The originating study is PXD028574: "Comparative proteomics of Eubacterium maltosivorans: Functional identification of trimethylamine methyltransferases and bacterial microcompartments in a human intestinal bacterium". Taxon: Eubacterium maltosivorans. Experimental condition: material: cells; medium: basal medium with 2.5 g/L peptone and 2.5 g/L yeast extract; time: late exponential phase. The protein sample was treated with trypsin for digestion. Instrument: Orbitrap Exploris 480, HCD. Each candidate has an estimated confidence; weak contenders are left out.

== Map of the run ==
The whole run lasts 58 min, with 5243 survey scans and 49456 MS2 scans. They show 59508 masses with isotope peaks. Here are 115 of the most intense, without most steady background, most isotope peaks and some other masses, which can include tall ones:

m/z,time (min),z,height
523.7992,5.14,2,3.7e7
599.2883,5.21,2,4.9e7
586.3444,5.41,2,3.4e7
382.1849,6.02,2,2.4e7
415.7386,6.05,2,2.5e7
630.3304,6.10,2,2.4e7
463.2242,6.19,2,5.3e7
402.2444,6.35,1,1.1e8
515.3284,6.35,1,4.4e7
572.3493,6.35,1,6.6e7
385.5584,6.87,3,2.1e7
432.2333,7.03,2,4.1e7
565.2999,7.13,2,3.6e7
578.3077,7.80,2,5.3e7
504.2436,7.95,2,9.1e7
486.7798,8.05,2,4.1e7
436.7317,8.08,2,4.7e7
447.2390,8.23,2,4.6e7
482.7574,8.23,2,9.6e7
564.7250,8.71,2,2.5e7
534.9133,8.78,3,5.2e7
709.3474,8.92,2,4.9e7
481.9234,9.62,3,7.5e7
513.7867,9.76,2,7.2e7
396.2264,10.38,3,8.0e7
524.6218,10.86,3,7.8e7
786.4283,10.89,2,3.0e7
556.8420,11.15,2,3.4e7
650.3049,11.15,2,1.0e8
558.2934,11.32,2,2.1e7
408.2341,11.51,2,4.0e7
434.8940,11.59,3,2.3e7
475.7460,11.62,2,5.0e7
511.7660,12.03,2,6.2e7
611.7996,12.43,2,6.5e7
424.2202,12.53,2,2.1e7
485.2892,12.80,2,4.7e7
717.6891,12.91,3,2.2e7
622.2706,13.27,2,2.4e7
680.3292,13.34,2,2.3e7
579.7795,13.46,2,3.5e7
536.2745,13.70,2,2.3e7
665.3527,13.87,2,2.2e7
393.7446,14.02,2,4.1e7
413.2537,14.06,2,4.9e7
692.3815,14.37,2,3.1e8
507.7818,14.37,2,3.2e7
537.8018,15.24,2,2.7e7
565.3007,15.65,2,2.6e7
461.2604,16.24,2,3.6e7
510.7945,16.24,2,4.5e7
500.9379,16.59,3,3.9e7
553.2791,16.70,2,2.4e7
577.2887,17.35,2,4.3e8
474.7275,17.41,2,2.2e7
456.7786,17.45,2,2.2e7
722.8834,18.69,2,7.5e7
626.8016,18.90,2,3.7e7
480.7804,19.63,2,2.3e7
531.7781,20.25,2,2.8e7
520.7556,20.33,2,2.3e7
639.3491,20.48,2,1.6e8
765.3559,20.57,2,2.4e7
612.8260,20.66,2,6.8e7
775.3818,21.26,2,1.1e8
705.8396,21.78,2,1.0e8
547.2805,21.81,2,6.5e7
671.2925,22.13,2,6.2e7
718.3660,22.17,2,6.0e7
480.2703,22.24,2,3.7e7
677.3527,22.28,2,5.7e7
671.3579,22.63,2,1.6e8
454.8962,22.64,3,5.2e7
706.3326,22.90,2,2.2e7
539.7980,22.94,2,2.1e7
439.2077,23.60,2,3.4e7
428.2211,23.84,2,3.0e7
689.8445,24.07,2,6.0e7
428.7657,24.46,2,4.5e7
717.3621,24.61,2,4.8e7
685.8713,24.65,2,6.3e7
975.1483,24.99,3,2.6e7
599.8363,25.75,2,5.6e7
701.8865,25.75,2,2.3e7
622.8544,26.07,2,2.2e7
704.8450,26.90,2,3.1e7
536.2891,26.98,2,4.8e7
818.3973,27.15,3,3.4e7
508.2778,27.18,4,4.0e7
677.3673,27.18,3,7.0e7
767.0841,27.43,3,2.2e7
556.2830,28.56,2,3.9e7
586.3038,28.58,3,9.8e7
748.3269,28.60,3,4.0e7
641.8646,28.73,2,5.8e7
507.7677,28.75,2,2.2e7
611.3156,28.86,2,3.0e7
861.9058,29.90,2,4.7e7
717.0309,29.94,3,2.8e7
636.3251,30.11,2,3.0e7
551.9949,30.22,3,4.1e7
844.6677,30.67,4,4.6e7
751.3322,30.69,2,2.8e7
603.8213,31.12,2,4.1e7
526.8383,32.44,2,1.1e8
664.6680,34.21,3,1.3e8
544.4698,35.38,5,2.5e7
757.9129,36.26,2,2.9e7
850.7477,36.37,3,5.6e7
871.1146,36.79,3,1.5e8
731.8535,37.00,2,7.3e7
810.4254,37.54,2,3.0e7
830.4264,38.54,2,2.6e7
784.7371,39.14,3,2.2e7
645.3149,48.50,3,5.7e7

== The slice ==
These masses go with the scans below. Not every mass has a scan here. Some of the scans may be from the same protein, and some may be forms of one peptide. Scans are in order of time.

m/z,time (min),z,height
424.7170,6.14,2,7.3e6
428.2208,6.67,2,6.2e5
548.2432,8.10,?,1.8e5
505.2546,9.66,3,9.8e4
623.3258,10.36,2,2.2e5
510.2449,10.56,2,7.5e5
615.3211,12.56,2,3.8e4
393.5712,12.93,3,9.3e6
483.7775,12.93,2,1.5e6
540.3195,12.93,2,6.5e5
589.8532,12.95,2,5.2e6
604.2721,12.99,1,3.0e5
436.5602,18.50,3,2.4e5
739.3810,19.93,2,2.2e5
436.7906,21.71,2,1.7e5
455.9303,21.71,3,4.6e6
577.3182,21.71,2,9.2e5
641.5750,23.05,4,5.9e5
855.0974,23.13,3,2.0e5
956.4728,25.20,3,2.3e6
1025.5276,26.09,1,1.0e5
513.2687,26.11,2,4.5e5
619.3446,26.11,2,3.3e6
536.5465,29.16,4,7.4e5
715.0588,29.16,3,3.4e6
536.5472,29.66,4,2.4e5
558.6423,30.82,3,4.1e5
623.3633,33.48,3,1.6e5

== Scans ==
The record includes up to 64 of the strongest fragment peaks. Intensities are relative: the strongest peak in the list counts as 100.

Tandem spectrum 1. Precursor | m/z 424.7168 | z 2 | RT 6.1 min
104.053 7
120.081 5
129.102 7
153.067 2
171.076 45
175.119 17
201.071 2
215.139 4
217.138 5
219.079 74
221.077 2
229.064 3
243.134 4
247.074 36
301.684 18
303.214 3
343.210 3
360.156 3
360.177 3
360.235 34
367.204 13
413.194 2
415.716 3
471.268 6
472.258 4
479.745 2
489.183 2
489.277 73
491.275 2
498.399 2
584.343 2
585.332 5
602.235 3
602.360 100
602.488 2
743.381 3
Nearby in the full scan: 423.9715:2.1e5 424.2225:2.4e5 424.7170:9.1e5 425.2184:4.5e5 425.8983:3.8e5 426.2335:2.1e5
Assigned peaks: 175.12 [y1 +R], 303.21 [y2 +K], 360.24 [y3 +G], 489.28 [y4 +E], 602.36 [y5 +L], 301.68 [y5++], 367.20 [y6++ +M], 247.07 [b2 +DM], 360.16 [b3 +L], 343.21 [y3-NH3], 471.27 [y4-H2O], 585.33 [y5-NH3], 229.06 [b2-H2O], 219.08 [a2], 415.72 [prec-H2O++], 215.14 [int. LE-CO], 243.13 [int. LE], 104.05 [Imm-M]
Best candidate: DMLEGKR
Confidence: confident, 99%
Protein: 2,3-bisphosphoglycerate-dependent phosphoglycerate mutase (gpmA, A0A4P9CF67)

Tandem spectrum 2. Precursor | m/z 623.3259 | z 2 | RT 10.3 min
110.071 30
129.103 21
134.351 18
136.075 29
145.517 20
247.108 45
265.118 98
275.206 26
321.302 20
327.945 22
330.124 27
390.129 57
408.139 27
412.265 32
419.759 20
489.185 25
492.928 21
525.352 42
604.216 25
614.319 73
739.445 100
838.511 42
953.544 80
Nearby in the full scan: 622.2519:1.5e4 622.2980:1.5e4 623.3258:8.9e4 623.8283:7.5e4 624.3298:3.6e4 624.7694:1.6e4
Assigned peaks: 275.21 [y2 +KK], 412.27 [y3 +H], 525.35 [y4 +I], 739.45 [y6 +DV], 838.51 [y7 +V], 419.76 [y7++], 953.54 [y8 +D], 408.14 [b3 +EYD], 129.10 [y1-H2O], 390.13 [b3-H2O], 265.12 [a2], 614.32 [prec-H2O++], 110.07 [Imm-H], 136.08 [Imm-Y]
Best candidate: EYDVDVIHKK
Confidence: confident, 99%
Protein: Shikimate dehydrogenase (NADP(+)) (aroE, A0A4P9CDP5)

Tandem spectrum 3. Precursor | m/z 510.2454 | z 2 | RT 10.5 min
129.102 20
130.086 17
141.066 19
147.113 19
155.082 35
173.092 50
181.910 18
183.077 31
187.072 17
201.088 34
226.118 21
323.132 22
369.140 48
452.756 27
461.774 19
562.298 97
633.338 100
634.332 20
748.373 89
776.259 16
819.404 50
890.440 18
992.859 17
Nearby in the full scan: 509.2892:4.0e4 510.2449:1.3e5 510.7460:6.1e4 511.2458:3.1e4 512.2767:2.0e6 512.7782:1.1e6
Assigned peaks: 147.11 [y1 +K], 562.30 [y5], 633.34 [y6 +A], 748.37 [y7 +D], 819.40 [y8 +A], 890.44 [y9 +A], 201.09 [b2 +EA], 129.10 [y1-H2O], 130.09 [y1-NH3], 183.08 [b2-H2O], 369.14 [b4-H2O], 173.09 [a2], 187.07 [int. AD]
Best candidate: EAADAGNMLK
Confidence: confident, 99%
Protein: 2,3-bisphosphoglycerate-dependent phosphoglycerate mutase (gpmA, A0A4P9CF67)

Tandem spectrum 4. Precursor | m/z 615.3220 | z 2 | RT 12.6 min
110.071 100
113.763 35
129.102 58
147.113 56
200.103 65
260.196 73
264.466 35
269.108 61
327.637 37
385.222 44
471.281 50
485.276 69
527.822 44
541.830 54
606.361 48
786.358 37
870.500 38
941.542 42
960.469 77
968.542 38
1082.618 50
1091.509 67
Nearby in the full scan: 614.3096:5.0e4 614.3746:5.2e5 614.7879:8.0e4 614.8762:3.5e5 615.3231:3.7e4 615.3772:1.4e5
Assigned peaks: none
Best candidate: no peptide assigned

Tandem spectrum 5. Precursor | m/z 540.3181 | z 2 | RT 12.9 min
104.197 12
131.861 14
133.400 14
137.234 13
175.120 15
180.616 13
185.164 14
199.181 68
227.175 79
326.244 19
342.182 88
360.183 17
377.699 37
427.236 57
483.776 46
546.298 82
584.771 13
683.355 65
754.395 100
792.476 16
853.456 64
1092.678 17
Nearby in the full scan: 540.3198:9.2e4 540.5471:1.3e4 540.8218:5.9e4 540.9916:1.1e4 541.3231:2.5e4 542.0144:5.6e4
Assigned peaks: 175.12 [y1 +R], 546.30 [y5], 683.36 [y6 +H], 342.18 [y6++], 754.40 [y7 +A], 377.70 [y7++], 853.46 [y8 +V], 427.24 [y8++], 483.78 [y9++ +L], 227.18 [b2 +LL], 326.24 [b3 +V], 199.18 [a2]
Best candidate: LLVAHGNSIR
Confidence: confident, 99%
Protein: 2,3-bisphosphoglycerate-dependent phosphoglycerate mutase (gpmA, A0A4P9CF67)

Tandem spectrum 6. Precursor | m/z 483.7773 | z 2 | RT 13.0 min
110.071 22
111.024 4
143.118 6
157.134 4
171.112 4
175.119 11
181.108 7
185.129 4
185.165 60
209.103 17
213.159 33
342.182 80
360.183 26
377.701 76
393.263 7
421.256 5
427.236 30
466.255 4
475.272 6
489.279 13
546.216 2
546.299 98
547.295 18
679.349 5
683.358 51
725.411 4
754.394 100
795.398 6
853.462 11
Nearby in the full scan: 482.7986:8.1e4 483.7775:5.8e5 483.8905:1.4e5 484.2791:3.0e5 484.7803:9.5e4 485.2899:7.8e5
Compared with scan 5, this peptide measures about 113.08 Da lighter. The two peak together, so the shorter may have broken off the longer in the ion source. The peaks in common include that scan's y1, y5, y6, y6++, y7, y7++, y8 and y8++. Moved by the same mass: that scan's b3 to 213.16 (b2 here).
Assigned peaks: 175.12 [y1 +R], 489.28 [y4 +NSI], 546.30 [y5 +G], 683.36 [y6 +H], 342.18 [y6++], 754.39 [y7 +A], 377.70 [y7++], 853.46 [y8 +V], 427.24 [y8++], 213.16 [b2 +LV], 421.26 [b4 +AH], 679.35 [b7 +GNS], 185.17 [a2], 393.26 [a4], 143.12 [int. VA-CO], 171.11 [int. VA], 181.11 [int. AH-CO], 209.10 [int. AH], 110.07 [Imm-H]
Best candidate: LVAHGNSIR
Confidence: confident, 99%
Protein: 2,3-bisphosphoglycerate-dependent phosphoglycerate mutase (gpmA, A0A4P9CF67)

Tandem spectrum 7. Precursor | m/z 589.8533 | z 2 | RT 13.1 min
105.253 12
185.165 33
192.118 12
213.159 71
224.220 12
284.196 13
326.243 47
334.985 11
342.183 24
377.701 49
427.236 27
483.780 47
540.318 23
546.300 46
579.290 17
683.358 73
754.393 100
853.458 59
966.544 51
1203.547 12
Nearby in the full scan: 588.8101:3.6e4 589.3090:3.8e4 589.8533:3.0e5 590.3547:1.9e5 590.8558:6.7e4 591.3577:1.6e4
Against scan 5, this peptide measures about 99.07 Da heavier. The two peak together, so the shorter may have broken off the longer in the ion source. Recurring here: that scan's y5, y6, y6++, y7, y7++, y8, y8++ and y9++. Moved by the same mass: scan 5's b2 to 326.24 (b3 here).
Assigned peaks: 546.30 [y5], 683.36 [y6 +H], 342.18 [y6++], 754.39 [y7 +A], 377.70 [y7++], 853.46 [y8 +V], 427.24 [y8++], 966.54 [y9 +L], 483.78 [y9++], 540.32 [y10++ +L], 213.16 [b2 +VL], 326.24 [b3 +L], 185.17 [a2], 284.20 [int. LVA]
Best candidate: VLLVAHGNSIR
Confidence: confident, 99%
Protein: 2,3-bisphosphoglycerate-dependent phosphoglycerate mutase (gpmA, A0A4P9CF67)

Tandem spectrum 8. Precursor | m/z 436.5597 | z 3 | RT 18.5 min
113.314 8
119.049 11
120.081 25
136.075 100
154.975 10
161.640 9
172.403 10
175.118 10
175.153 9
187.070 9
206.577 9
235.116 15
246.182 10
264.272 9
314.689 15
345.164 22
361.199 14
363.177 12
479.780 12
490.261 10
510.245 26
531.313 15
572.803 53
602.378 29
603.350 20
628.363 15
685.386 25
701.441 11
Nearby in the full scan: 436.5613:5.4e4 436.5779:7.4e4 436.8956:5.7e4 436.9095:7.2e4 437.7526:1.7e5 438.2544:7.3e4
Assigned peaks: 175.12 [y1 +R], 361.20 [y2 +W], 602.38 [y4 +KI], 701.44 [y5 +V], 479.78 [y7++ +EQ], 572.80 [y9++ +GE], 187.07 [int. GE], 136.08 [Imm-Y]
Best candidate: YGEEQVKIWR
Confidence: probable, 85%
Protein: 2,3-bisphosphoglycerate-dependent phosphoglycerate mutase (gpmA, A0A4P9CF67)

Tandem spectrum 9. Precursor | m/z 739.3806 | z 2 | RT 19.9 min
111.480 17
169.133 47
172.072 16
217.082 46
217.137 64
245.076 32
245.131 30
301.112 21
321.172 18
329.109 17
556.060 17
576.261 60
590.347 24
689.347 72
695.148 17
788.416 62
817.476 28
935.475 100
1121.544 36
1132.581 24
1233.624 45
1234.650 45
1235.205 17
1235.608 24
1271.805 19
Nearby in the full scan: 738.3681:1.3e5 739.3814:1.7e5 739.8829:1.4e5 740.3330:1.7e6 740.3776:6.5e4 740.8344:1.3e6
Assigned peaks: 321.17 [y3 +SSK], 590.35 [y6 +AVV], 817.48 [y8 +NI], 1132.58 [y11 +DEA], 1233.62 [y12 +T], 245.13 [b2 +IM], 217.14 [a2]
Best candidate: IMTDEANIAVVSSK
Confidence: probable, 90%
Protein: DUF4180 domain-containing protein (CPZ25_003935, A0A4V1GLP5)
Likely interfering peptide: DENGEFVLNEEGK, 2+, precursor 740.33. Ions: 245.08 [b2], 576.26 [y5], 689.35 [y6], 788.42 [y7], 935.48 [y8], 1121.54 [y10]

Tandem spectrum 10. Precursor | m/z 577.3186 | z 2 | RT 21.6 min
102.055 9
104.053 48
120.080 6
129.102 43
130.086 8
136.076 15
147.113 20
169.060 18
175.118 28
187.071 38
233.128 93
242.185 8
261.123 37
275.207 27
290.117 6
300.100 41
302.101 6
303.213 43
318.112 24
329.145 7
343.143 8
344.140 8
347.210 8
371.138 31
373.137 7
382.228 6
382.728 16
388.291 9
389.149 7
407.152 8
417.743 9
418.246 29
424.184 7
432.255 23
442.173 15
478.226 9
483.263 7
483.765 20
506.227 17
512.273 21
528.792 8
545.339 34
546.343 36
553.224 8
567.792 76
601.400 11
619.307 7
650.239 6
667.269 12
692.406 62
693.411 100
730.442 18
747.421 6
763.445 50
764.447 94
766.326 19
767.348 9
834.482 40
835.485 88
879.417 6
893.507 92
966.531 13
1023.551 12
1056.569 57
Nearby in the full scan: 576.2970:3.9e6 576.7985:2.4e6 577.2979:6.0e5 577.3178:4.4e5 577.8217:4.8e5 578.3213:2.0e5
Assigned peaks: 147.11 [y1 +K], 275.21 [y2 +K], 388.29 [y3 +I], 601.40 [y5 +NV], 730.44 [y6 +E], 893.51 [y7 +Y], 1056.57 [y8 +Y], 528.79 [y8++], 261.12 [b2 +PY], 424.18 [b3 +Y], 553.22 [b4 +E], 667.27 [b5 +N], 766.33 [b6 +V], 879.42 [b7 +I], 129.10 [y1-H2O], 130.09 [y1-NH3], 650.24 [b5-NH3], 233.13 [a2], 407.15 [int. YEN], 506.23 [int. YENV], 102.06 [Imm-E], 136.08 [Imm-Y]
Best candidate: PYYENVIKK
Confidence: confident, 99%
Protein: 2,3-bisphosphoglycerate-dependent phosphoglycerate mutase (gpmA, A0A4P9CF67)

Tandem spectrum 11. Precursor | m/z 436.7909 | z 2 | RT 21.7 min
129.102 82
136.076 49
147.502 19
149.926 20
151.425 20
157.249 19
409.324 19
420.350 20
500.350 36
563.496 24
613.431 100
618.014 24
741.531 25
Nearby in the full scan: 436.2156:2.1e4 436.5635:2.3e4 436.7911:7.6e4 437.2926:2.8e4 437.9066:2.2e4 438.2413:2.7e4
Assigned peaks: 500.35 [y4], 613.43 [y5 +L], 741.53 [y6 +K]
Best candidate: MKLVLLR
Confidence: probable, 85%
Protein: 2,3-bisphosphoglycerate-dependent phosphoglycerate mutase (gpmA, A0A4P9CF67)

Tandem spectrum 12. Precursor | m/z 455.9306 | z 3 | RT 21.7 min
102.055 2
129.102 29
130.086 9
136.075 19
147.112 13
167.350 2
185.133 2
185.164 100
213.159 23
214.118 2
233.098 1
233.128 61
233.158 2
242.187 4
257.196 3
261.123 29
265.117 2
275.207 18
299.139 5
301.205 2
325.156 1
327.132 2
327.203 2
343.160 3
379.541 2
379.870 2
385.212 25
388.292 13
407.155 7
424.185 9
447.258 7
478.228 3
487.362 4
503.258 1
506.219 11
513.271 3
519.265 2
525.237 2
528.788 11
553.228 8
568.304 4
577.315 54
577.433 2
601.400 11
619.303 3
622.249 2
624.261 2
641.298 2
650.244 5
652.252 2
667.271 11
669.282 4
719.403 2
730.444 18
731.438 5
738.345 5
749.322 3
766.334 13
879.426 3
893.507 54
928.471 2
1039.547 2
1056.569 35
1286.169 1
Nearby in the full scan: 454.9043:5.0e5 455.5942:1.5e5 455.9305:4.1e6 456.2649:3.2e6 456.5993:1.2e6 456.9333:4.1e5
Against scan 10, the neutral mass is about 212.15 Da heavier. The two peak together, so the shorter may have broken off the longer in the ion source. The peaks in common include scan 10's y1, y2, y3, y5, y6, y7, y8 and y8++. Moved by the same mass: scan 10's b5 to 879.43 (b7 here).
Assigned peaks: 147.11 [y1 +K], 275.21 [y2 +K], 388.29 [y3 +I], 487.36 [y4 +V], 601.40 [y5 +N], 301.21 [y5++], 730.44 [y6 +E], 893.51 [y7 +Y], 447.26 [y7++], 1056.57 [y8 +Y], 528.79 [y8++], 577.32 [y9++ +P], 385.21 [y9+++], 213.16 [b2 +VI], 879.43 [b7], 129.10 [y1-H2O], 130.09 [y1-NH3], 257.20 [y2-H2O], 1039.55 [y8-NH3], 568.30 [y9-H2O++], 185.16 [a2], 214.12 [int. NV], 233.13 [int. PY-CO], 242.19 [int. IK], 261.12 [int. PY], 299.14 [int. YY-CO], 327.13 [int. YY], 327.20 [int. NVI], 343.16 [int. ENV], 407.16 [int. YEN], 424.19 [int. PYY], 553.23 [int. PYYE], 667.27 [int. PYYEN], 766.33 [int. PYYENV], 102.06 [Imm-E], 136.08 [Imm-Y]
Best candidate: VIPYYENVIKK
Confidence: confident, 99%
Protein: 2,3-bisphosphoglycerate-dependent phosphoglycerate mutase (gpmA, A0A4P9CF67)

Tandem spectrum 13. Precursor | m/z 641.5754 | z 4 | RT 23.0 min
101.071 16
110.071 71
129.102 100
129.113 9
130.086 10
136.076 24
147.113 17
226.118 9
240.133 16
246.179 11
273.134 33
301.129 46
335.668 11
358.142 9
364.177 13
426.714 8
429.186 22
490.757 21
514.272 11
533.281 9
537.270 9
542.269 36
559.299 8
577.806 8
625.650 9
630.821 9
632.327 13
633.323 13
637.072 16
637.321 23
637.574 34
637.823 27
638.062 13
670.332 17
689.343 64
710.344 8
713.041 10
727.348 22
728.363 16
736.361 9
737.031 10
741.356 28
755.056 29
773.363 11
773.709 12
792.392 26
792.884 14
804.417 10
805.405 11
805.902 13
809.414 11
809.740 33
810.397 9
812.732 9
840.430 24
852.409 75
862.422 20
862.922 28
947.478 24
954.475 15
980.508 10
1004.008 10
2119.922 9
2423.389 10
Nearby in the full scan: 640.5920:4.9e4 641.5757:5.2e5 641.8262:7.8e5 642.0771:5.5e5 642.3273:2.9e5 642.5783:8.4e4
Assigned peaks: 147.11 [y1 +K], 246.18 [y2 +V], 632.33 [y5 +EEQ], 689.34 [y6 +G], 852.41 [y7 +Y], 426.71 [y7++], 980.51 [y8 +K], 490.76 [y8++], 741.36 [y13++], 805.41 [y14++ +K], 537.27 [y14+++], 862.42 [y15++ +N], 947.48 [y17++ +GL], 755.06 [y21+++], 809.41 [y22+++ +Y], 301.13 [b2 +HY], 429.19 [b4 +GA], 542.27 [b5 +L], 670.33 [b6 +Q], 335.67 [b6++], 727.35 [b7 +G], 364.18 [b7++], 840.43 [b8 +L], 954.48 [b9 +N], 792.39 [b15++], 625.65 [b17+++ +KY], 773.36 [b21+++], 129.10 [y1-H2O], 130.09 [y1-NH3], 533.28 [b10-NH3++], 633.32 [b12-NH3++], 273.13 [a2], 514.27 [a5], 637.07 [prec-H2O++++], 637.32 [prec-NH3++++], 101.07 [Imm-Q], 110.07 [Imm-H], 136.08 [Imm-Y], 637.57 [prec-NH3++++ isotope], 637.82 [prec-NH3++++ 2nd isotope], 805.90 [y14++ isotope], 862.92 [y15++ isotope]
Best candidate: HYGALQGLNKAETAEKYGEEQVK
Confidence: confident, 99%
Protein: 2,3-bisphosphoglycerate-dependent phosphoglycerate mutase (gpmA, A0A4P9CF67)

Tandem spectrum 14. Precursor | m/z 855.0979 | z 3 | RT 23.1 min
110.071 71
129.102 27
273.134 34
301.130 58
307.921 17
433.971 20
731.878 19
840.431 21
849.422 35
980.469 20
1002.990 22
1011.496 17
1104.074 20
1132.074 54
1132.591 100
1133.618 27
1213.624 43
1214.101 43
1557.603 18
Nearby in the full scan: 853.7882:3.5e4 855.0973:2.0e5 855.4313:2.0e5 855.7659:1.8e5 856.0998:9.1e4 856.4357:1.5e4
Assigned peaks: 1011.50 [y18++], 1132.07 [y21++ +GAL], 1213.62 [y22++ +Y], 301.13 [b2 +HY], 840.43 [b8], 129.10 [y1-H2O], 1002.99 [y18-NH3++], 273.13 [a2], 849.42 [prec-NH3+++], 110.07 [Imm-H]
Best candidate: HYGALQGLNKAETAEKYGEEQVK
Confidence: possible, 60%
Protein: 2,3-bisphosphoglycerate-dependent phosphoglycerate mutase (gpmA, A0A4P9CF67), if the peptide is right

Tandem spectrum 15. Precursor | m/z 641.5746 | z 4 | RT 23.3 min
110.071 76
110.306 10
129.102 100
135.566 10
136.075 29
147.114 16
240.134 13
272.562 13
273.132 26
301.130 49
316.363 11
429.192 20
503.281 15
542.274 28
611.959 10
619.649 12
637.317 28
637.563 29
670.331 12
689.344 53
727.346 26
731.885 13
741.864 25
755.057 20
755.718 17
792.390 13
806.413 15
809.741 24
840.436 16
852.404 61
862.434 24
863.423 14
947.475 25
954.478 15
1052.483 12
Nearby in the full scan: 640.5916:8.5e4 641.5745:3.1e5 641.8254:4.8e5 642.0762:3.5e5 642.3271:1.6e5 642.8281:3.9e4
Same precursor as scan 13 and at about the same time. Shared peaks include scan 13's b9, b15++, y1, y6, y7, y15++, y17++ and y21+++.
Assigned peaks: 147.11 [y1 +K], 503.28 [y4 +EQV], 689.34 [y6 +GE], 852.40 [y7 +Y], 862.43 [y15++], 947.48 [y17++ +GL], 755.06 [y21+++], 301.13 [b2 +HY], 429.19 [b4 +GA], 542.27 [b5 +L], 670.33 [b6 +Q], 727.35 [b7 +G], 840.44 [b8 +L], 954.48 [b9 +N], 792.39 [b15++], 129.10 [y1-H2O], 273.13 [a2], 637.32 [prec-NH3++++], 110.07 [Imm-H], 136.08 [Imm-Y], 637.56 [prec-NH3++++ isotope]
Best candidate: HYGALQGLNKAETAEKYGEEQVK
Confidence: confident, 99%
Protein: 2,3-bisphosphoglycerate-dependent phosphoglycerate mutase (gpmA, A0A4P9CF67)

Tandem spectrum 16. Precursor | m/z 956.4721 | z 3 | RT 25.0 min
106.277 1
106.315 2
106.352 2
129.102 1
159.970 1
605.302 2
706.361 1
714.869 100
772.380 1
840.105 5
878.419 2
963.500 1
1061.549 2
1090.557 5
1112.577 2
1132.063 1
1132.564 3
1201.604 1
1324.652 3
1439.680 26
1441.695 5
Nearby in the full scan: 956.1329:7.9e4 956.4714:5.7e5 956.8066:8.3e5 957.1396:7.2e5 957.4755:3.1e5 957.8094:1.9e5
Assigned peaks: 1061.55 [y8], 714.87 [y11++ +PRN], 772.38 [y12++ +D], 878.42 [y14++ +PD], 1132.06 [y19++], 605.30 [b5], 1112.58 [b10], 1324.65 [b12 +PD], 1439.68 [b13 +D], 1201.60 [b21++], 706.36 [y11-NH3++], 1132.56 [y19++ isotope]
Best candidate: SFDVRPPALEPDDPRNPQLQEQYR
Confidence: probable, 90%
Protein: 2,3-bisphosphoglycerate-dependent phosphoglycerate mutase (gpmA, A0A4P9CF67)

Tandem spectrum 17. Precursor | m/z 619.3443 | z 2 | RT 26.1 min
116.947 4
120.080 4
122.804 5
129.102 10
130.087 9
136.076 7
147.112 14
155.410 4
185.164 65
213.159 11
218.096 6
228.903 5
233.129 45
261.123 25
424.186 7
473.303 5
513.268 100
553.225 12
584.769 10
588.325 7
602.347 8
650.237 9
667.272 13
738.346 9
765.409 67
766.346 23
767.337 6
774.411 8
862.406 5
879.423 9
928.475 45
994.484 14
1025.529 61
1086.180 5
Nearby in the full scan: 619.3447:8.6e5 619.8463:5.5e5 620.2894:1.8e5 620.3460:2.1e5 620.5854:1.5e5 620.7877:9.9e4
Compared with scan 12, the neutral mass is about 128.10 Da lighter. Recurring here: that scan's b2, b7 and y1. Moved by the same mass, divided by the ion's charge: that scan's y5 to 473.30 (y4 here), y6 to 602.35 (y5 here), y7 to 765.41 (y6 here), y8 to 928.48 (y7 here), y9++ to 513.27 (y8++ here).
Assigned peaks: 147.11 [y1 +K], 473.30 [y4 +NVI], 602.35 [y5 +E], 765.41 [y6 +Y], 928.48 [y7 +Y], 1025.53 [y8 +P], 513.27 [y8++], 213.16 [b2 +VI], 879.42 [b7], 129.10 [y1-H2O], 130.09 [y1-NH3], 185.16 [a2], 233.13 [int. PY-CO], 261.12 [int. PY], 424.19 [int. PYY], 553.23 [int. PYYE], 667.27 [int. PYYEN], 136.08 [Imm-Y]
Best candidate: VIPYYENVIK
Confidence: confident, 99%
Protein: 2,3-bisphosphoglycerate-dependent phosphoglycerate mutase (gpmA, A0A4P9CF67)

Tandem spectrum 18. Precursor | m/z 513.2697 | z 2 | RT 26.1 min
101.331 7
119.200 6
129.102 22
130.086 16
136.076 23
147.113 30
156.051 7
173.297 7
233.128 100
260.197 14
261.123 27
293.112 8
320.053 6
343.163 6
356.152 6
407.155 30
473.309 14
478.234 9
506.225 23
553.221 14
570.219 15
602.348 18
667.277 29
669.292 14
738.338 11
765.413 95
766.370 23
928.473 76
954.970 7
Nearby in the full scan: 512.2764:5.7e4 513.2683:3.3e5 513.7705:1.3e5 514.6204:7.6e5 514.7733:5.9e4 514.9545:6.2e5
Against scan 10, the neutral mass is about 128.10 Da lighter. Shared peaks include scan 10's b2, b4, b5 and y1. Moved by the same mass: scan 10's y3 to 260.20 (y2 here), y5 to 473.31 (y4 here), y6 to 602.35 (y5 here), y7 to 765.41 (y6 here), y8 to 928.47 (y7 here).
Assigned peaks: 147.11 [y1 +K], 260.20 [y2 +I], 473.31 [y4 +NV], 602.35 [y5 +E], 765.41 [y6 +Y], 928.47 [y7 +Y], 261.12 [b2 +PY], 553.22 [b4 +YE], 667.28 [b5 +N], 129.10 [y1-H2O], 130.09 [y1-NH3], 233.13 [a2], 293.11 [int. YE], 343.16 [int. ENV], 407.16 [int. YEN], 506.23 [int. YENV], 570.22 [int. YYEN], 136.08 [Imm-Y]
Best candidate: PYYENVIK
Confidence: confident, 99%
Protein: 2,3-bisphosphoglycerate-dependent phosphoglycerate mutase (gpmA, A0A4P9CF67)

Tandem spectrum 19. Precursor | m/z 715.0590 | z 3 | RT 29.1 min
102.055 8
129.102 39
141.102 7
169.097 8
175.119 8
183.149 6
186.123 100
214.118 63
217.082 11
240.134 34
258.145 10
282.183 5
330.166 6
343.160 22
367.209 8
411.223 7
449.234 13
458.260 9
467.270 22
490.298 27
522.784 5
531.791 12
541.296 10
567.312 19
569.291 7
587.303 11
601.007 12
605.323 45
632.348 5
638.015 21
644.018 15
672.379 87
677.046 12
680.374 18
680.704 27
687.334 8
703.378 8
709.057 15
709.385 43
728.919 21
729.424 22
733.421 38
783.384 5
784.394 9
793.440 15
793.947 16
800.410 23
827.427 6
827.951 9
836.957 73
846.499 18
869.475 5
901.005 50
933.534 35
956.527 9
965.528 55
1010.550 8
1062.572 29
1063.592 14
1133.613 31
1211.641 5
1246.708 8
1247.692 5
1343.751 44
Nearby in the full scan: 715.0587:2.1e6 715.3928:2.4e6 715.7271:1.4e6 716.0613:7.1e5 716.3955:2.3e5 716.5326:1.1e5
Assigned peaks: 175.12 [y1 +R], 490.30 [y4 +TIT], 605.32 [y5 +D], 733.42 [y6 +K], 367.21 [y6++], 846.50 [y7 +L], 933.53 [y8 +S], 467.27 [y8++], 1062.57 [y9 +E], 531.79 [y9++], 1133.61 [y10 +A], 567.31 [y10++], 1246.71 [y11 +L], 1343.75 [y12 +P], 672.38 [y12++], 728.92 [y13++ +L], 793.44 [y14++ +E], 836.96 [y15++ +S], 901.01 [y16++ +K], 601.01 [y16+++], 965.53 [y17++ +E], 644.02 [y17+++], 677.05 [y18+++ +V], 214.12 [b2 +NV], 343.16 [b3 +E], 687.33 [b6 +KSE], 800.41 [b7 +L], 449.23 [b8++ +P], 1010.55 [b9 +L], 541.30 [b10++ +A], 827.43 [b15++], 458.26 [y8-H2O++], 522.78 [y9-H2O++], 827.95 [y15-H2O++], 956.53 [y17-H2O++], 783.38 [b7-NH3], 186.12 [a2], 709.06 [prec-H2O+++], 709.39 [prec-NH3+++], 217.08 [int. SE], 240.13 [int. EK-H2O], 258.15 [int. EK], 282.18 [int. PLA], 330.17 [int. SEL], 411.22 [int. PLAE], 102.06 [Imm-E], 729.42 [y13++ isotope], 793.95 [y14++ isotope]
Best candidate: NVEKSELPLAESLKDTITR
Confidence: confident, 99%
Protein: 2,3-bisphosphoglycerate-dependent phosphoglycerate mutase (gpmA, A0A4P9CF67)

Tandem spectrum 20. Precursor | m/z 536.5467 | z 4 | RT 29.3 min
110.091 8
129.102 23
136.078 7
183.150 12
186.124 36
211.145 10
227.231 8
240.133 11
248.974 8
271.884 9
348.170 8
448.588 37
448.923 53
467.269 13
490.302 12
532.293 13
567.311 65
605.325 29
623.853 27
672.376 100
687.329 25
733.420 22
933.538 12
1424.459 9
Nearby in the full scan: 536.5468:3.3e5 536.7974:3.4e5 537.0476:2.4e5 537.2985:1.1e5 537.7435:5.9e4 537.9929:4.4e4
Same neutral mass as scan 19, at another charge and at about the same time. Shared peaks include that scan's b6, y4, y5, y6, y8, y8++, y10++ and y12++.
Assigned peaks: 490.30 [y4], 605.33 [y5 +D], 733.42 [y6 +K], 933.54 [y8 +SL], 467.27 [y8++], 567.31 [y10++ +AE], 623.85 [y11++ +L], 672.38 [y12++ +P], 448.59 [y12+++], 687.33 [b6], 186.12 [a2], 532.29 [prec-NH3++++], 183.15 [int. LP-CO], 211.15 [int. LP], 448.92 [y12+++ isotope]
Best candidate: NVEKSELPLAESLKDTITR
Confidence: probable, 90%
Protein: 2,3-bisphosphoglycerate-dependent phosphoglycerate mutase (gpmA, A0A4P9CF67)

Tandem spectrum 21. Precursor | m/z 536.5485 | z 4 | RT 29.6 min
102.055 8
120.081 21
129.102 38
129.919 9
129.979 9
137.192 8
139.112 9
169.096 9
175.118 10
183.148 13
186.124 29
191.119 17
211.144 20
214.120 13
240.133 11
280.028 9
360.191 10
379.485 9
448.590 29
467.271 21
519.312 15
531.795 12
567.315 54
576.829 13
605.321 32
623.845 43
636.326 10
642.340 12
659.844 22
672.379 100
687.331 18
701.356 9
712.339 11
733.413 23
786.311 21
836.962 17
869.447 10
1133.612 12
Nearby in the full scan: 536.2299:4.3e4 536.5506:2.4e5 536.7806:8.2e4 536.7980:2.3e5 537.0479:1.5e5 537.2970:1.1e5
Same precursor as scan 20 and at about the same time. The peaks in common include that scan's b6, y5, y6, y8++, y10++, y11++, y12++ and y12+++.
Assigned peaks: 175.12 [y1 +R], 605.32 [y5], 733.41 [y6 +K], 467.27 [y8++ +SL], 531.80 [y9++ +E], 1133.61 [y10 +A], 567.32 [y10++], 623.85 [y11++ +L], 672.38 [y12++ +P], 448.59 [y12+++], 836.96 [y15++ +SEL], 214.12 [b2 +NV], 687.33 [b6], 869.45 [b16-NH3++], 186.12 [a2], 183.15 [int. LP-CO], 211.14 [int. LP], 102.06 [Imm-E]
Best candidate: NVEKSELPLAESLKDTITR
Confidence: probable, 90%
Protein: 2,3-bisphosphoglycerate-dependent phosphoglycerate mutase (gpmA, A0A4P9CF67)

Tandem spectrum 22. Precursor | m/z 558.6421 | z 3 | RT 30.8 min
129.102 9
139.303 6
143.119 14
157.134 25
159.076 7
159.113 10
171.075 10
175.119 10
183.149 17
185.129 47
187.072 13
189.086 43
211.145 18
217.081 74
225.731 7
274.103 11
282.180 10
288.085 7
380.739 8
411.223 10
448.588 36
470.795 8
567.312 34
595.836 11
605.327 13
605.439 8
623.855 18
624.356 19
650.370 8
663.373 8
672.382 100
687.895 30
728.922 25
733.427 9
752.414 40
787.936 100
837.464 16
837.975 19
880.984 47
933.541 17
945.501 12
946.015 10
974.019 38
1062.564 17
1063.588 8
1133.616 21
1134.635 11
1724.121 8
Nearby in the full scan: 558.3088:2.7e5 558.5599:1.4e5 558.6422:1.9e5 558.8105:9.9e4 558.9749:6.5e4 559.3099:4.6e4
Assigned peaks: 175.12 [y1 +R], 605.33 [y5], 733.43 [y6 +K], 933.54 [y8 +SL], 1062.56 [y9 +E], 1133.62 [y10 +A], 567.31 [y10++], 623.86 [y11++ +L], 672.38 [y12++ +P], 448.59 [y12+++], 728.92 [y13++ +L], 217.08 [b2 +SE], 663.37 [y12-H2O++], 189.09 [a2], 282.18 [int. PLA], 411.22 [int. PLAE], 624.36 [y11++ isotope]
Best candidate: SELPLAESLKDTITR with an M+1 precursor
Confidence: confident, 99%
Protein: 2,3-bisphosphoglycerate-dependent phosphoglycerate mutase (gpmA, A0A4P9CF67)

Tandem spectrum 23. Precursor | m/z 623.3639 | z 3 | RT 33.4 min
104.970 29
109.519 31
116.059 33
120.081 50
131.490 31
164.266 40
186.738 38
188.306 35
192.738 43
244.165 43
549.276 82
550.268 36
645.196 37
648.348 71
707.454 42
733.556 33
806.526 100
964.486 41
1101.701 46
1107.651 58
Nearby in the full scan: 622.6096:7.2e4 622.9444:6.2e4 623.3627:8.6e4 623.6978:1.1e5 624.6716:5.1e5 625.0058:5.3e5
Assigned peaks: 549.28 [y4], 648.35 [y5 +V], 707.45 [b7], 806.53 [b8 +V], 1107.65 [b11 +VSD]
Best candidate: GLLRPGLVVSDIVYNPR
Confidence: probable, 90%
Protein: Shikimate dehydrogenase (NADP(+)) (aroE, A0A4P9CDP5)

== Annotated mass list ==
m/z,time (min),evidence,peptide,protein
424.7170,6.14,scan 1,DMLEGKR,gpmA
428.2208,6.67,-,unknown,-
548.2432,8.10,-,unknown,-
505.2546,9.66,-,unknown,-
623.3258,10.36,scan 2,EYDVDVIHKK,aroE
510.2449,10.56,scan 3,EAADAGNMLK,gpmA
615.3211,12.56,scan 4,unknown,-
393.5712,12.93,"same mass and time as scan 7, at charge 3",VLLVAHGNSIR,gpmA
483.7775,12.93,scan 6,LVAHGNSIR,gpmA
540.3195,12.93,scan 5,LLVAHGNSIR,gpmA
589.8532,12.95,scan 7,VLLVAHGNSIR,gpmA
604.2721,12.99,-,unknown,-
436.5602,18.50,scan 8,YGEEQVKIWR,gpmA
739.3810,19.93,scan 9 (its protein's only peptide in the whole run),IMTDEANIAVVSSK,DUF4180 domain-containing protein (A0A4V1GLP5) (rests on one peptide)
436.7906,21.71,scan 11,MKLVLLR,gpmA
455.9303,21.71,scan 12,VIPYYENVIKK,gpmA
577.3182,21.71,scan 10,PYYENVIKK,gpmA
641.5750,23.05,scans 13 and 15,HYGALQGLNKAETAEKYGEEQVK,gpmA
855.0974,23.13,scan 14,HYGALQGLNKAETAEKYGEEQVK (uncertain),"gpmA, if the peptide is right"
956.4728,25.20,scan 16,SFDVRPPALEPDDPRNPQLQEQYR,gpmA
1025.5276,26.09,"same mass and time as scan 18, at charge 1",PYYENVIK,gpmA
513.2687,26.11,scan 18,PYYENVIK,gpmA
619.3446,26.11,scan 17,VIPYYENVIK,gpmA
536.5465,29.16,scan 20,NVEKSELPLAESLKDTITR,gpmA
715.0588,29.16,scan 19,NVEKSELPLAESLKDTITR,gpmA
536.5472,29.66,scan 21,NVEKSELPLAESLKDTITR,gpmA
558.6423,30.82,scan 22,SELPLAESLKDTITR with an M+1 precursor,gpmA
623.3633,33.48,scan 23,GLLRPGLVVSDIVYNPR,aroE

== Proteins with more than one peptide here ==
- Scans 1, 3, 5, 6, 7, 8, 10, 11, 12, 13, 15, 16, 17, 18, 19, 20, 21 and 22: 15 peptides of 2,3-bisphosphoglycerate-dependent phosphoglycerate mutase (gpmA, A0A4P9CF67). These scans cover residues 1-7, 34-43, 88-113 and 115-186 of its 247 residues. Scan 14 may belong here too.
- Scans 2 and 23: 2 peptides of Shikimate dehydrogenase (NADP(+)) (aroE, A0A4P9CDP5). These scans cover residues 118-127 and 219-235 of its 284 residues.